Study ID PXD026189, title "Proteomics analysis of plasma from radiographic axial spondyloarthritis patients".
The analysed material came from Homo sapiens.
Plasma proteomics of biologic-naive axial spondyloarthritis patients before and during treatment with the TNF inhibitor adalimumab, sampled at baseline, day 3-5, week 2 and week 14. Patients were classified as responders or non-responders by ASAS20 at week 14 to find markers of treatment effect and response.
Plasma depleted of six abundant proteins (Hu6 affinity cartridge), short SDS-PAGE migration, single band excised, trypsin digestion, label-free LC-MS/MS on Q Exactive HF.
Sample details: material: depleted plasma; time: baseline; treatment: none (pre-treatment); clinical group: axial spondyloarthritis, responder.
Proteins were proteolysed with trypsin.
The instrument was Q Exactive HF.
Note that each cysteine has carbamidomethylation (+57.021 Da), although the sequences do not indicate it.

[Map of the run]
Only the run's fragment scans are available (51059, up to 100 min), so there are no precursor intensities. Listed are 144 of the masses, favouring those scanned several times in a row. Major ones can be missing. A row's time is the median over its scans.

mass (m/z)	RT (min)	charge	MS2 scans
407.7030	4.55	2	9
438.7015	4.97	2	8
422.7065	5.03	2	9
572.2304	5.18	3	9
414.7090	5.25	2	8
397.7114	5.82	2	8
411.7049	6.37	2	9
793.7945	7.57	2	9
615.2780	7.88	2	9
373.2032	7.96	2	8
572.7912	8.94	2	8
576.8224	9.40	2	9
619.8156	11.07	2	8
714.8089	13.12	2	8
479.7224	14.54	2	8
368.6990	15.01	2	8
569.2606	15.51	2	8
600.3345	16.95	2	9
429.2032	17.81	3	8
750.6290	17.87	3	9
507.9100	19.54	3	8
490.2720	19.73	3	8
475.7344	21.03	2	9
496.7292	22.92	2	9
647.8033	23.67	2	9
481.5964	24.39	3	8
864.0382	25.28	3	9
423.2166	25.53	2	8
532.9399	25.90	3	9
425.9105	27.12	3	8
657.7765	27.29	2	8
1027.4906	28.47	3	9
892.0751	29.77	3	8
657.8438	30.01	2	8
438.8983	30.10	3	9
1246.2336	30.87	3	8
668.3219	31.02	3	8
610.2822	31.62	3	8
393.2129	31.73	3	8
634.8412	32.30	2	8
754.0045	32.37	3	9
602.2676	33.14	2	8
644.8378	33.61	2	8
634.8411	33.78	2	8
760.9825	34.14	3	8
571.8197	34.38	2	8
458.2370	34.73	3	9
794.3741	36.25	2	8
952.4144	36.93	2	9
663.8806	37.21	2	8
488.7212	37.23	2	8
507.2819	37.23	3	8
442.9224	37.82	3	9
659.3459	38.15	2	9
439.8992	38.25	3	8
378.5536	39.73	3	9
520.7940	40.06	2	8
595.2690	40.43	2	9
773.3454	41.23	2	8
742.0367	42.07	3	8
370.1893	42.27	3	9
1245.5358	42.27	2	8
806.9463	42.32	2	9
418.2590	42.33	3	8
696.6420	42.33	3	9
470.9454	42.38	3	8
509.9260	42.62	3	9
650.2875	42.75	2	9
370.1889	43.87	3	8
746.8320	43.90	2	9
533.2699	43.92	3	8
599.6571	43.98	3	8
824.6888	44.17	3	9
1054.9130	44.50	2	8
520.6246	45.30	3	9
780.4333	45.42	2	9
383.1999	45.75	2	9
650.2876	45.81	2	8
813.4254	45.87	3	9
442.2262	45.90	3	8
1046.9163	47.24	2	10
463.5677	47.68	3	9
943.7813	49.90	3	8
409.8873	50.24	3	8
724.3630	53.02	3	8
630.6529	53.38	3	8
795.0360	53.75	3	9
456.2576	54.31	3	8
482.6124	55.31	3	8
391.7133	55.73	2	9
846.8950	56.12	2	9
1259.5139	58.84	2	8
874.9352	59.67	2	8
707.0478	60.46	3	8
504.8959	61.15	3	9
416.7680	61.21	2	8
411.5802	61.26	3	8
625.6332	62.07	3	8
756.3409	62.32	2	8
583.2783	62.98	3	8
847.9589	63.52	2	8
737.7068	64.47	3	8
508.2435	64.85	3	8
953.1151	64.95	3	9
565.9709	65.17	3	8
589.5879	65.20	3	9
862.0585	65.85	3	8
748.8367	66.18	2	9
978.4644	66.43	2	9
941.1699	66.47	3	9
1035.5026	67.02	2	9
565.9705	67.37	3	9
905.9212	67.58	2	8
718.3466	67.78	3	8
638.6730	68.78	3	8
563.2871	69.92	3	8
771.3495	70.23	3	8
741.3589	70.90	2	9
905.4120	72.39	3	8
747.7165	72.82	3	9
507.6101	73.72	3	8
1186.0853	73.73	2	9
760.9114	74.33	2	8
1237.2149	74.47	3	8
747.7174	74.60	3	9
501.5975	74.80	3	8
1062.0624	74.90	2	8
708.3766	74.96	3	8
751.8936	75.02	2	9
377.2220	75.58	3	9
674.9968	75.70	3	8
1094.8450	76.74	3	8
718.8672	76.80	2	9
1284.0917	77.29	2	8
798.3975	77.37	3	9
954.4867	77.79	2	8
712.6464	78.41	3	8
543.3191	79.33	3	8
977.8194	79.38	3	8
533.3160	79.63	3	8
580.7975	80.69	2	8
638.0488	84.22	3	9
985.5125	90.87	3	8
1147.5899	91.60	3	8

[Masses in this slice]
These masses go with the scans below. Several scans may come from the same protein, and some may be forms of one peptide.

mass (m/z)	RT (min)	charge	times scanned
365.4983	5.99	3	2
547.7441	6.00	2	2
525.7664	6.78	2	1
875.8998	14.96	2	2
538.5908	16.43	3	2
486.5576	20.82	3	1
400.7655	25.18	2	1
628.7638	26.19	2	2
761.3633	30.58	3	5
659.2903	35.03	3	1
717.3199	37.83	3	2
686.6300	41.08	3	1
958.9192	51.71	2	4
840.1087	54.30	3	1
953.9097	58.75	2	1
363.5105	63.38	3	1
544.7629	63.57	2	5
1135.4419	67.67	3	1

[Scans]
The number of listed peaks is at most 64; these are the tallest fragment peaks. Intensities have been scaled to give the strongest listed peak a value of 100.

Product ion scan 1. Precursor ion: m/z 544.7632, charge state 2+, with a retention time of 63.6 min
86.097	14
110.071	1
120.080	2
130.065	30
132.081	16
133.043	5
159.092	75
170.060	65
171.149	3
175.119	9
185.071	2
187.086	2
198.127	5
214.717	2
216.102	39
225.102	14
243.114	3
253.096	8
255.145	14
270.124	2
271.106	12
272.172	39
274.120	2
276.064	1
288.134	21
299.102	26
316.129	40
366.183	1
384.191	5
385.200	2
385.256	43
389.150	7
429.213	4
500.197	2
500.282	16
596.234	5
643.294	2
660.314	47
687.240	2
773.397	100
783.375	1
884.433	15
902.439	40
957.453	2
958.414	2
Marked peaks: {"175.119": "y(1)", "272.172": "y(2)", "385.256": "y(3)", "500.282": "y(4)", "660.314": "y(5)", "773.397": "y(6)", "902.439": "y(7)", "316.129": "b(2)", "429.213": "b(3)", "255.145": "y(2)-NH3", "884.433": "y(7)-H2O", "288.134": "a(2)", "274.120": "LC internal", "276.064": "CD internal", "389.150": "LCD internal", "86.097": "imm. L/I", "133.043": "imm. C(cam)", "159.092": "imm. W"}
Sequences that fit: {"WELCDIPR": 0.99}

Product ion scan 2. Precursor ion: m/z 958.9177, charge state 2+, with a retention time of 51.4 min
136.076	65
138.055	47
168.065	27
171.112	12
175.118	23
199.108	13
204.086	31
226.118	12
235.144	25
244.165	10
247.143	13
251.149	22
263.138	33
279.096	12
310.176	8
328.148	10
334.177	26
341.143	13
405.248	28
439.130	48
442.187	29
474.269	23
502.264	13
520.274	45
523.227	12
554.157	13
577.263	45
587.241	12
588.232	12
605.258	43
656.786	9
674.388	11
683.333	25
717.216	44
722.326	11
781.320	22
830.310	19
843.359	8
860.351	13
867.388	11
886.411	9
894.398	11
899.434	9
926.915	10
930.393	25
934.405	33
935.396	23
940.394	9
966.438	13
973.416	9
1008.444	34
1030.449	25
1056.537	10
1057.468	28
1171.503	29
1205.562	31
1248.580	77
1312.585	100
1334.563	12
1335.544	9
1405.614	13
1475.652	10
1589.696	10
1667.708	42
Marked peaks: {"175.118": "y(1)", "860.351": "y(6)", "973.416": "y(7)", "1030.449": "y(8)", "1312.585": "y(11)", "656.786": "y(11)^2", "1475.652": "y(12)", "1589.696": "y(13)", "199.108": "b(2)", "328.148": "b(3)", "442.187": "b(4)", "605.258": "b(5)", "1248.580": "y(11)-CH4SO", "587.241": "b(5)-H2O", "588.232": "b(5)-NH3", "171.112": "a(2)", "577.263": "a(5)", "926.915": "precursor-CH4SO^2", "341.143": "PEN internal", "136.076": "imm. Y"}
Sequences that fit: {"TPENYPNAGLTM[+15.9949]NYCR": 0.99}

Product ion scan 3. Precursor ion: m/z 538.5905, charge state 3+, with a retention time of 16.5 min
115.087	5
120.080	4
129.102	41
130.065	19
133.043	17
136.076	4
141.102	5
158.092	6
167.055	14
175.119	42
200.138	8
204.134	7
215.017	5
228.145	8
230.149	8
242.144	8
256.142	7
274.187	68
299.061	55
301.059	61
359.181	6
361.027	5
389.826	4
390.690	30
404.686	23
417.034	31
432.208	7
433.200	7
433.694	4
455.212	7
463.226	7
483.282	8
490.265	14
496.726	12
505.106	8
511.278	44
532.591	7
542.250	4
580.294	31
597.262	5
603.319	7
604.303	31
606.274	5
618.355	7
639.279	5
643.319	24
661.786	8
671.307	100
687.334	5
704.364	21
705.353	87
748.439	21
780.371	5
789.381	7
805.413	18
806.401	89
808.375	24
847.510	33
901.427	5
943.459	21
Marked peaks: {"175.119": "y(1)", "274.187": "y(2)", "490.265": "y(4)", "604.303": "y(5)", "705.353": "y(6)", "806.401": "y(7)", "943.459": "y(8)", "228.145": "b(2)", "511.278": "b(4)", "256.142": "b(4)^2", "671.307": "b(5)", "808.375": "b(6)", "404.686": "b(6)^2", "455.212": "b(7)^2", "606.274": "b(10)^2", "158.092": "y(1)-NH3", "687.334": "y(6)-H2O", "789.381": "y(7)-NH3", "463.226": "y(8)-H2O^2", "496.726": "b(8)-H2O^2", "597.262": "b(10)-H2O^2", "661.786": "b(11)-H2O^2", "483.282": "a(4)", "780.371": "a(6)", "532.591": "precursor-H2O^3", "133.043": "imm. C(cam)"}
Sequences that fit: {"RAPWCHTTNSQ[+0.9840]VR": 0.98}

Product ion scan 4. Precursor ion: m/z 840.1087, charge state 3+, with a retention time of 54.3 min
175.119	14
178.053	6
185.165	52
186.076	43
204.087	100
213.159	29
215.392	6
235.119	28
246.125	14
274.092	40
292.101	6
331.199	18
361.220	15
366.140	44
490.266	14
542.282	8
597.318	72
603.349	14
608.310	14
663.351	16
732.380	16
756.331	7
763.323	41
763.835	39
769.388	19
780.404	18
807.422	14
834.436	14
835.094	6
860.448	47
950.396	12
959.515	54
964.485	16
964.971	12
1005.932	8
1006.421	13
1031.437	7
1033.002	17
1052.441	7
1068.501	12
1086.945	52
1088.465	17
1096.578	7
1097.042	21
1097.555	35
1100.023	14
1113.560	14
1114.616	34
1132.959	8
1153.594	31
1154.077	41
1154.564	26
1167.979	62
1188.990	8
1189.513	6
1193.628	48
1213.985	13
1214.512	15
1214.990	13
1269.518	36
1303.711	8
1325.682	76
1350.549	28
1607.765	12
Marked peaks: {"175.119": "y(1)", "361.220": "y(3)", "490.266": "y(4)", "603.349": "y(5)", "732.380": "y(6)", "860.448": "y(7)", "959.515": "y(8)", "1096.578": "y(9)", "1193.628": "y(10)", "597.318": "y(10)^2", "964.485": "y(16)^2", "1033.002": "y(17)^2", "1097.042": "y(19)^2", "1153.594": "y(20)^2", "769.388": "y(20)^3", "213.159": "b(2)", "542.282": "b(10)^2", "1325.682": "b(12)", "663.351": "b(12)^2", "780.404": "b(14)^2", "185.165": "a(2)", "834.436": "precursor-NH3^3"}
Sequences that fit: {"VILGAHQEVNLEPHVQEIEVSR plus a sodium ion in place of a proton (+21.982 Da), site not determined": 0.90}

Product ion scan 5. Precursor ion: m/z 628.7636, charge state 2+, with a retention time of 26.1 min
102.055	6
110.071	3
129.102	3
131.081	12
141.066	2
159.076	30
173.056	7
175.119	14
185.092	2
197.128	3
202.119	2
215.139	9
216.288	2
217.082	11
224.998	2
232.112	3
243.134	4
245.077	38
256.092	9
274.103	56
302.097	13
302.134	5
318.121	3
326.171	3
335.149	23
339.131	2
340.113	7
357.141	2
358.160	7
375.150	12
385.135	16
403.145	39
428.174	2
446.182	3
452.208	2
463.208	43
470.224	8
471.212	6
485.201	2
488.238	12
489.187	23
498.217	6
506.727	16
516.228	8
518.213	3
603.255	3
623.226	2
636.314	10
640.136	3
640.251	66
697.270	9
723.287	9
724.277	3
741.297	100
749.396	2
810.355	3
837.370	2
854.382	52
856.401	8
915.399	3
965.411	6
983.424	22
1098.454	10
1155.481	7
Marked peaks: {"175.119": "y(1)", "335.149": "y(2)", "498.217": "y(3)", "741.297": "y(5)", "854.382": "y(6)", "983.424": "y(7)", "217.082": "b(2)", "274.103": "b(3)", "403.145": "b(4)", "516.228": "b(5)", "318.121": "y(2)-NH3", "723.287": "y(5)-H2O", "724.277": "y(5)-NH3", "965.411": "y(7)-H2O", "256.092": "b(3)-H2O", "385.135": "b(4)-H2O", "375.150": "a(4)", "488.238": "a(5)", "215.139": "EL-CO internal", "243.134": "EL internal", "102.055": "imm. E"}
Sequences that fit: {"SEGELENYCR": 0.75}

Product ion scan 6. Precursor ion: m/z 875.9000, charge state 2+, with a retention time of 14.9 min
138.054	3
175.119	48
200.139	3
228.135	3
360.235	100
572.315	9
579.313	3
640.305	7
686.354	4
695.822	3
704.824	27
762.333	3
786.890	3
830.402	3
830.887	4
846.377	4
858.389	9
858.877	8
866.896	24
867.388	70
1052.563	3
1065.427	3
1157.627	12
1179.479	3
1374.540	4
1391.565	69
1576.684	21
Marked peaks: {"175.119": "y(1)", "360.235": "y(3)", "572.315": "y(5)", "686.354": "y(6)", "640.305": "y(10)^2", "704.824": "y(11)^2", "762.333": "y(12)^2", "228.135": "b(2)", "1065.427": "b(8)", "1179.479": "b(9)", "1391.565": "b(11)", "1576.684": "b(13)", "695.822": "y(11)-H2O^2", "1374.540": "b(11)-NH3", "200.139": "a(2)", "866.896": "precursor-H2O^2", "867.388": "precursor-NH3^2"}
Sequences that fit: {"NLDENYCRNPDGKR": 0.99}

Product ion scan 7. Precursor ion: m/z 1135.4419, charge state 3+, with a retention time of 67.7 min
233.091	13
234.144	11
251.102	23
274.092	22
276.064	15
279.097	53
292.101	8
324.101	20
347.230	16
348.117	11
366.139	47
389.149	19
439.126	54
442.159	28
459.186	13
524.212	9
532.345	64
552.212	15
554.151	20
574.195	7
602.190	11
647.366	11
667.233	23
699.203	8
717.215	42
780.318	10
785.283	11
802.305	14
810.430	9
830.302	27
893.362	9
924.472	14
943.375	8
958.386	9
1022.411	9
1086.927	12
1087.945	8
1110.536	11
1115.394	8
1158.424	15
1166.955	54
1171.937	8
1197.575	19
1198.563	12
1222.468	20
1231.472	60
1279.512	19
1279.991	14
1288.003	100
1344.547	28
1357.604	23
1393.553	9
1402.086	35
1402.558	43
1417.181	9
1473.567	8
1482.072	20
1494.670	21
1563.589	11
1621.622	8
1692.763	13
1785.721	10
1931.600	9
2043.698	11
Marked peaks: {"234.144": "y(2)", "347.230": "y(3)", "532.345": "y(5)", "647.366": "y(6)", "810.430": "y(7)", "924.472": "y(8)", "1110.536": "y(10)", "1197.575": "y(11)", "1357.604": "y(12)", "1494.670": "y(13)", "1785.721": "y(15)", "893.362": "y(15)^2", "1022.411": "y(17)^2", "1086.927": "y(18)^2", "1166.955": "y(19)^2", "1231.472": "y(20)^2", "1288.003": "y(21)^2", "1344.547": "y(22)^2", "1402.086": "y(23)^2", "1482.072": "y(24)^2", "1563.589": "y(25)^2", "279.097": "b(2)", "442.159": "b(3)", "602.190": "b(4)", "717.215": "b(5)", "830.302": "b(6)", "943.375": "b(7)", "1158.424": "y(19)-NH3^2", "1222.468": "y(20)-H2O^2", "1279.512": "y(21)-NH3^2", "1393.553": "y(23)-NH3^2", "1473.567": "y(24)-NH3^2", "699.203": "b(5)-H2O", "251.102": "a(2)", "574.195": "a(4)", "802.305": "a(6)", "276.064": "CD internal", "324.101": "YC internal", "389.149": "CDI internal", "439.126": "DYC internal", "552.212": "YCDI internal", "554.151": "DYCD internal"}
Sequences that fit: {"YDYCDILECEEECMHCSGENYDGKISK": 0.99}

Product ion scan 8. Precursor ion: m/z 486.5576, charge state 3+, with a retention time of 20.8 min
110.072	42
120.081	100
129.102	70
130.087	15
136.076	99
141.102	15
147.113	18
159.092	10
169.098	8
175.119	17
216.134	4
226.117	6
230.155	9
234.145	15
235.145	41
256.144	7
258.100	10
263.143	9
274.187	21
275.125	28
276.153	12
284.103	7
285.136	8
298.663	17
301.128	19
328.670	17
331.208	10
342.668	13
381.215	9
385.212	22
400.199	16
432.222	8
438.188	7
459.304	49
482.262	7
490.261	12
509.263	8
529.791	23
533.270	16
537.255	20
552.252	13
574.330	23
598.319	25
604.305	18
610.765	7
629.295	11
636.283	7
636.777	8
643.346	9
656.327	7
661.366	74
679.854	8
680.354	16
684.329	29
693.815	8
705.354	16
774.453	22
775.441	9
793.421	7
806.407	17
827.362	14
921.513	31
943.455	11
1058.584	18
Compared with scan 3, this peptide measures about 156.10 Da lighter. Shared peaks include that scan's y(1), y(2), y(4), y(5), y(6), y(7) and y(8).
Marked peaks: {"175.119": "y(1)", "274.187": "y(2)", "490.261": "y(4)", "604.305": "y(5)", "705.354": "y(6)", "806.407": "y(7)", "943.455": "y(8)", "552.252": "y(9)^2", "693.815": "y(11)^2", "169.098": "b(2)", "636.283": "y(10)-H2O^2", "636.777": "y(10)-NH3^2", "141.102": "a(2)", "110.072": "imm. H", "159.092": "imm. W"}
Sequences that fit: {"APWCHTTNSQ[+0.9840]VR": 0.95}

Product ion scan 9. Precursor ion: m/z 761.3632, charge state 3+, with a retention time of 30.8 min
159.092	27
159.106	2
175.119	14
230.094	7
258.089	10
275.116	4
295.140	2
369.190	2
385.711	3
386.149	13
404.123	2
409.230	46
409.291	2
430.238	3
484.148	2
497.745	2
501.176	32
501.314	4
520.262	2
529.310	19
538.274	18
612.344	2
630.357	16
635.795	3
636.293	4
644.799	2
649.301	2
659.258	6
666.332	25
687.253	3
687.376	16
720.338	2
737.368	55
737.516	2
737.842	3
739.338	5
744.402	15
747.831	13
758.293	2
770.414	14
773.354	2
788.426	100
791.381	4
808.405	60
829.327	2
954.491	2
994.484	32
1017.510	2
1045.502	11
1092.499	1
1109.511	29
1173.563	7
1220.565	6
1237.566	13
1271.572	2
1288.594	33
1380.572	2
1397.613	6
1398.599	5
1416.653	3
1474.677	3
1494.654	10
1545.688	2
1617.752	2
Marked peaks: {"175.119": "y(1)", "409.230": "y(3)", "538.274": "y(4)", "666.332": "y(5)", "737.368": "y(6)", "369.190": "y(6)^2", "808.405": "y(7)", "994.484": "y(8)", "497.745": "y(8)^2", "1109.511": "y(9)", "1237.566": "y(10)", "1397.613": "y(11)", "1494.654": "y(12)", "747.831": "y(12)^2", "430.238": "b(4)", "529.310": "b(5)", "630.357": "b(6)", "687.376": "b(7)", "788.426": "b(8)", "1045.502": "b(10)", "1173.563": "b(11)", "1288.594": "b(12)", "644.799": "b(12)^2", "1474.677": "b(13)", "737.842": "b(13)^2", "773.354": "b(14)^2", "520.262": "y(4)-H2O", "649.301": "y(5)-NH3", "720.338": "y(6)-NH3", "791.381": "y(7)-NH3", "1380.572": "y(11)-NH3", "612.344": "b(6)-H2O", "770.414": "b(8)-H2O", "385.711": "b(8)-H2O^2", "1271.572": "b(12)-NH3", "635.795": "b(12)-H2O^2", "636.293": "b(12)-NH3^2", "501.314": "a(5)", "1017.510": "a(10)", "230.094": "PC-CO internal", "258.089": "PC internal", "386.149": "PCQ internal", "404.123": "CQD internal", "501.176": "PCQD internal", "687.253": "PCQDW internal", "758.293": "PCQDWA internal", "159.092": "imm. W"}
Sequences that fit: {"RATTVTGTPCQDWAAQEPHR": 0.99}

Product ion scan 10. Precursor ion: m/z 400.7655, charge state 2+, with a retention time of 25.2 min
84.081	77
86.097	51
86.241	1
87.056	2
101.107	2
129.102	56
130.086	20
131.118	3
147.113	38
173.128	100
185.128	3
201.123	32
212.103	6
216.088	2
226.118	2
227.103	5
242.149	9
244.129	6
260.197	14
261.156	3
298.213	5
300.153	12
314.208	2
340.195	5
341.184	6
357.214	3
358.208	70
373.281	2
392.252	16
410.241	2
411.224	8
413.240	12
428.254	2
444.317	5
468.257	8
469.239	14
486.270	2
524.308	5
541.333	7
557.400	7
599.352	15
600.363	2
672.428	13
Marked peaks: {"147.113": "y(1)", "260.197": "y(2)", "373.281": "y(3)", "444.317": "y(4)", "557.400": "y(5)", "672.428": "y(6)", "244.129": "b(2)", "357.214": "b(3)", "428.254": "b(4)", "541.333": "b(5)", "129.102": "y(1)-H2O", "130.086": "y(1)-NH3", "226.118": "b(2)-H2O", "227.103": "b(2)-NH3", "410.241": "b(4)-H2O", "411.224": "b(4)-NH3", "524.308": "b(5)-NH3", "101.107": "a(1)", "392.252": "precursor-NH3^2", "298.213": "IAL internal", "300.153": "DIA internal", "413.240": "DIAL internal", "84.081": "imm. K-NH3", "86.097": "imm. L/I"}
Sequences that fit: {"KDIALLK": 0.85, "KDLALLK": 0.15}
The I/L forms fit the peaks equally well.

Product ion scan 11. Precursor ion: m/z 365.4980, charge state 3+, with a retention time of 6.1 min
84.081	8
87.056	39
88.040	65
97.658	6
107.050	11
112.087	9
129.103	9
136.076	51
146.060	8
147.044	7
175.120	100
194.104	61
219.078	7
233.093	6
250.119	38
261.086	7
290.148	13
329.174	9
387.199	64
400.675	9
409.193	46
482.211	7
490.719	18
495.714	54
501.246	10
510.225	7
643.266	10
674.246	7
Marked peaks: {"175.120": "y(1)", "290.148": "y(2)", "387.199": "y(3)", "194.104": "y(3)^2", "501.246": "y(4)", "329.174": "y(5)^2", "409.193": "y(6)^2", "490.719": "y(7)^2", "400.675": "y(6)-NH3^2", "482.211": "y(7)-NH3^2", "261.086": "b(2)-NH3", "87.056": "a(1)", "250.119": "a(2)", "88.040": "imm. D", "112.087": "imm. R-NH3", "136.076": "imm. Y"}
Sequences that fit: {"NYCRNPDR": 0.99}

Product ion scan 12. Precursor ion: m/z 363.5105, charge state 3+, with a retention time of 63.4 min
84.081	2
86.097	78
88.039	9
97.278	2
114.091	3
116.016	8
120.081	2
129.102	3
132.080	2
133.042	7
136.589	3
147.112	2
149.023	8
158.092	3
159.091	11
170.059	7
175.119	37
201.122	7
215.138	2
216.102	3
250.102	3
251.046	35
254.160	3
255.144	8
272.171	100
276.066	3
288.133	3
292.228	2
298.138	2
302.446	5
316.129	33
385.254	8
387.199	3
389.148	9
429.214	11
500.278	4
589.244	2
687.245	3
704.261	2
Same neutral mass as scan 1, in a different charge state and at about the same time. The peaks in common include scan 1's b(2), b(3), y(1), y(2), y(3) and y(4).
Marked peaks: {"175.119": "y(1)", "272.171": "y(2)", "136.589": "y(2)^2", "385.254": "y(3)", "500.278": "y(4)", "387.199": "y(6)^2", "316.129": "b(2)", "429.214": "b(3)", "589.244": "b(4)", "704.261": "b(5)", "158.092": "y(1)-NH3", "254.160": "y(2)-H2O", "255.144": "y(2)-NH3", "288.133": "a(2)", "276.066": "CD internal", "389.148": "LCD internal", "86.097": "imm. L/I", "88.039": "imm. D", "133.042": "imm. C(cam)", "159.091": "imm. W"}
Sequences that fit: {"WELCDIPR": 0.99}

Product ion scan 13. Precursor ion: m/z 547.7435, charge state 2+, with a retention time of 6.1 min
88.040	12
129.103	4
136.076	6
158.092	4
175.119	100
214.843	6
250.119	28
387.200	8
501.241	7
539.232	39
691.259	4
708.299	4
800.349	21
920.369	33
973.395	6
The same neutral mass as scan 11, at another charge and at about the same time. The peaks in common include scan 11's y(1), y(3) and y(4).
Marked peaks: {"175.119": "y(1)", "387.200": "y(3)", "501.241": "y(4)", "920.369": "b(7)", "158.092": "y(1)-NH3", "800.349": "y(6)-NH3", "691.259": "b(5)-NH3", "250.119": "a(2)", "539.232": "precursor-NH3^2", "88.040": "imm. D", "136.076": "imm. Y"}
Sequences that fit: {"NYCRNPDR": 0.90}

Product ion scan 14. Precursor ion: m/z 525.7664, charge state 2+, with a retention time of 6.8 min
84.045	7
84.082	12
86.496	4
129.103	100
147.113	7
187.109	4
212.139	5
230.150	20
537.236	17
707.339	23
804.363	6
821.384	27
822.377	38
Marked peaks: {"147.113": "y(1)", "537.236": "y(4)", "707.339": "y(6)", "821.384": "y(7)", "230.150": "b(2)", "129.103": "y(1)-H2O", "804.363": "y(7)-NH3", "212.139": "b(2)-H2O", "84.082": "imm. K-NH3"}
Sequences that fit: {"TKNGITCQ[+0.9840]K": 0.95}

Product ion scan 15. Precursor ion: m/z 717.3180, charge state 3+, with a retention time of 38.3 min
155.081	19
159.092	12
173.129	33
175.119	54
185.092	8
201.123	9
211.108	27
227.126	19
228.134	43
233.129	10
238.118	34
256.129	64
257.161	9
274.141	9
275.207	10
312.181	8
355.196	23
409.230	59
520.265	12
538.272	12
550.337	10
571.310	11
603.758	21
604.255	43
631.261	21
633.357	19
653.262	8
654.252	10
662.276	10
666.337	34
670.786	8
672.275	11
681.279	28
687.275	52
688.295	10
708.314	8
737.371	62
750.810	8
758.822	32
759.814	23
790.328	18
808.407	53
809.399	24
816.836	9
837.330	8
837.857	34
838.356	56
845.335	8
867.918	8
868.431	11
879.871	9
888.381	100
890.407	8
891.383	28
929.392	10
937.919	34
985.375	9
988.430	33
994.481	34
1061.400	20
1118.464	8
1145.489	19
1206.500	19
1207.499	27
Relative to scan 9, the neutral mass is about 132.14 Da lighter. The peaks in common include that scan's y(1), y(3), y(4), y(5), y(6), y(7) and y(8).
Marked peaks: {"175.119": "y(1)", "312.181": "y(2)", "409.230": "y(3)", "538.272": "y(4)", "666.337": "y(5)", "737.371": "y(6)", "808.407": "y(7)", "994.481": "y(8)", "631.261": "y(10)^2", "759.814": "y(12)^2", "274.141": "b(3)", "988.430": "b(18)^2", "520.265": "y(4)-H2O", "750.810": "y(12)-H2O^2", "155.081": "b(2)-H2O", "256.129": "b(3)-H2O", "355.196": "b(4)-H2O", "159.092": "imm. W"}
Sequences that fit: {"ATTVTGTPCQDWAAQEPHR plus an aluminium ion in place of three protons (+23.958 Da), site not determined": 0.90}

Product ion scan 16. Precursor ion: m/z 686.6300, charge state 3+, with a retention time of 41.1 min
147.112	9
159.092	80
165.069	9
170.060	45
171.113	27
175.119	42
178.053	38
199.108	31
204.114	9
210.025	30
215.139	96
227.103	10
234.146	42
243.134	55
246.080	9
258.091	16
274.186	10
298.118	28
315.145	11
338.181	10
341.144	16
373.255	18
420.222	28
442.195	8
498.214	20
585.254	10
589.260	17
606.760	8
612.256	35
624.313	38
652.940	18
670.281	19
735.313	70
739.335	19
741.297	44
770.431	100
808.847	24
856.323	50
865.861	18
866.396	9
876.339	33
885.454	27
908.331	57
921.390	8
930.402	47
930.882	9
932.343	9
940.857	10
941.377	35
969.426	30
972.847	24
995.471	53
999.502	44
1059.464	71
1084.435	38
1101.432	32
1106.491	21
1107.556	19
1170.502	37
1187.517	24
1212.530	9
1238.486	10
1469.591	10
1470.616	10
Marked peaks: {"175.119": "y(1)", "498.214": "y(3)", "612.256": "y(4)", "741.297": "y(5)", "856.323": "y(6)", "969.426": "y(7)", "1084.435": "y(8)", "1212.530": "y(9)", "606.760": "y(9)^2", "1469.591": "y(11)", "735.313": "y(11)^2", "808.847": "y(12)^2", "865.861": "y(13)^2", "930.402": "y(14)^2", "652.940": "y(15)^3", "199.108": "b(2)", "442.195": "b(4)", "589.260": "b(5)", "298.118": "y(4)-NH3^2", "921.390": "y(14)-H2O^2", "171.113": "a(2)", "341.144": "PEN internal"}
Sequences that fit: {"TPENFPCKN[+0.9840]LDENYCR": 0.95}

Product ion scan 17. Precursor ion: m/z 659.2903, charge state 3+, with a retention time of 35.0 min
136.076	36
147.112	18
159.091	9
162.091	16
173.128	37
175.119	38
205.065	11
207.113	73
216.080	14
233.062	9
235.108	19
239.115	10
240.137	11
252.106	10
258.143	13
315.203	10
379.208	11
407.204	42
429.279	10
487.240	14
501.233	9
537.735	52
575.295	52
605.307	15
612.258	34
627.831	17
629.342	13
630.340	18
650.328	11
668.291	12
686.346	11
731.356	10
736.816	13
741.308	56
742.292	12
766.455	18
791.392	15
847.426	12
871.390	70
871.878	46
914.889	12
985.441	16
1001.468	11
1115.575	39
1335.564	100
Marked peaks: {"175.119": "y(1)", "612.258": "y(4)", "741.308": "y(5)", "1335.564": "y(11)", "668.291": "y(11)^2", "736.816": "y(12)^2", "871.390": "y(15)^2", "914.889": "y(16)^2", "235.108": "b(2)", "207.113": "a(2)", "239.115": "TH internal", "407.204": "PATH internal", "136.076": "imm. Y"}
Sequences that fit: {"FSPATHPS[-18.0106]EGLEENYCR": 0.15, "FSPATHPSE[-18.0106]GLEENYCR": 0.10, "FSPATHPSEGLE[-18.0106]ENYCR": 0.10}
The doubt is over which residue is modified.

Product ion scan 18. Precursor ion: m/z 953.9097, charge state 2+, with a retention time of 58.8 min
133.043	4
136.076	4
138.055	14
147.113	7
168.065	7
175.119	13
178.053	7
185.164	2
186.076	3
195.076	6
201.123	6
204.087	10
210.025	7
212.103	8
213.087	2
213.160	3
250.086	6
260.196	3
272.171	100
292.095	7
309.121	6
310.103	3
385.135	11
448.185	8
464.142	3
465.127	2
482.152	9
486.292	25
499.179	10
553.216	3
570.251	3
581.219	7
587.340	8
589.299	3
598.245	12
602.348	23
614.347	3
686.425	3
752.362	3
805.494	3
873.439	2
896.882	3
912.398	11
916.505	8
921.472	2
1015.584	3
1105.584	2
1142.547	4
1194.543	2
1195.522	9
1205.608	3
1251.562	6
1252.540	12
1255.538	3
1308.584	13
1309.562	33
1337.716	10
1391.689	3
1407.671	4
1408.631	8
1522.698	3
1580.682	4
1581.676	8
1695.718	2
Marked peaks: {"175.119": "y(1)", "272.171": "y(2)", "589.299": "y(5)", "752.362": "y(6)", "912.398": "y(7)", "1195.522": "y(9)", "1252.540": "y(10)", "1309.562": "y(11)", "1408.631": "y(12)", "1580.682": "y(14)", "1695.718": "y(15)", "896.882": "y(16)^2", "212.103": "b(2)", "499.179": "b(5)", "598.245": "b(6)", "195.076": "b(2)-NH3", "309.121": "b(3)-H2O", "310.103": "b(3)-NH3", "482.152": "b(5)-NH3", "581.219": "b(6)-NH3", "570.251": "a(6)", "213.087": "PD internal", "385.135": "PDGD internal", "133.043": "imm. C(cam)", "136.076": "imm. Y"}
Sequences that fit: {"NPDGDVGGPWCYTTN[+0.9840]PR": 0.99}

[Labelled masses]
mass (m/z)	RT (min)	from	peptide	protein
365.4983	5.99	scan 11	NYCRNPDR	PLG (or a close relative)
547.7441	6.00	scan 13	NYCRNPDR	PLG (or a close relative)
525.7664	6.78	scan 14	TKNGITCQ[+0.9840]K	PLG
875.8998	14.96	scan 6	NLDENYCRNPDGKR	PLG
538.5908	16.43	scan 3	RAPWCHTTNSQ[+0.9840]VR	PLG
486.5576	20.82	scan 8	APWCHTTNSQ[+0.9840]VR	PLG
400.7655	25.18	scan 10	KDIALLK	PLG (or a close relative)
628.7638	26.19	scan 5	SEGELENYCR (uncertain)	-
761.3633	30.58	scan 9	RATTVTGTPCQDWAAQEPHR	PLG
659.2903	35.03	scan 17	FSPATHPS[-18.0106]EGLEENYCR (only a guess)	PLG, if the peptide is right
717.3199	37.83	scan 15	ATTVTGTPCQDWAAQEPHR, carrying an aluminium ion in place of three protons (+23.958 Da) at an undetermined site	PLG
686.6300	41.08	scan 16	TPENFPCKN[+0.9840]LDENYCR	PLG
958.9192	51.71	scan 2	TPENYPNAGLTM[+15.9949]NYCR	PLG
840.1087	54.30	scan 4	VILGAHQEVNLEPHVQEIEVSR, carrying a sodium ion in place of a proton (+21.982 Da) at an undetermined site	PLG
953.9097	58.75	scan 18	NPDGDVGGPWCYTTN[+0.9840]PR	PLG
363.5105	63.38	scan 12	WELCDIPR	PLG
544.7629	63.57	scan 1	WELCDIPR	PLG
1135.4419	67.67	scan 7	YDYCDILECEEECMHCSGENYDGKISK	PLG

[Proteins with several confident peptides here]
- Scans 1, 2, 3, 4, 6, 7, 8, 9, 10, 11, 12, 13, 14, 15, 16 and 18: 14 peptides of Plasminogen (PLG, P00747). These scans cover residues 118-126, 173-199, 232-239, 254-261, 310-343, 412-427, 493-512, 533-549, 635-656 and 664-670 of its 810 residues. 2 of the peptides could also come from a close relative. Scan 17 may belong here too.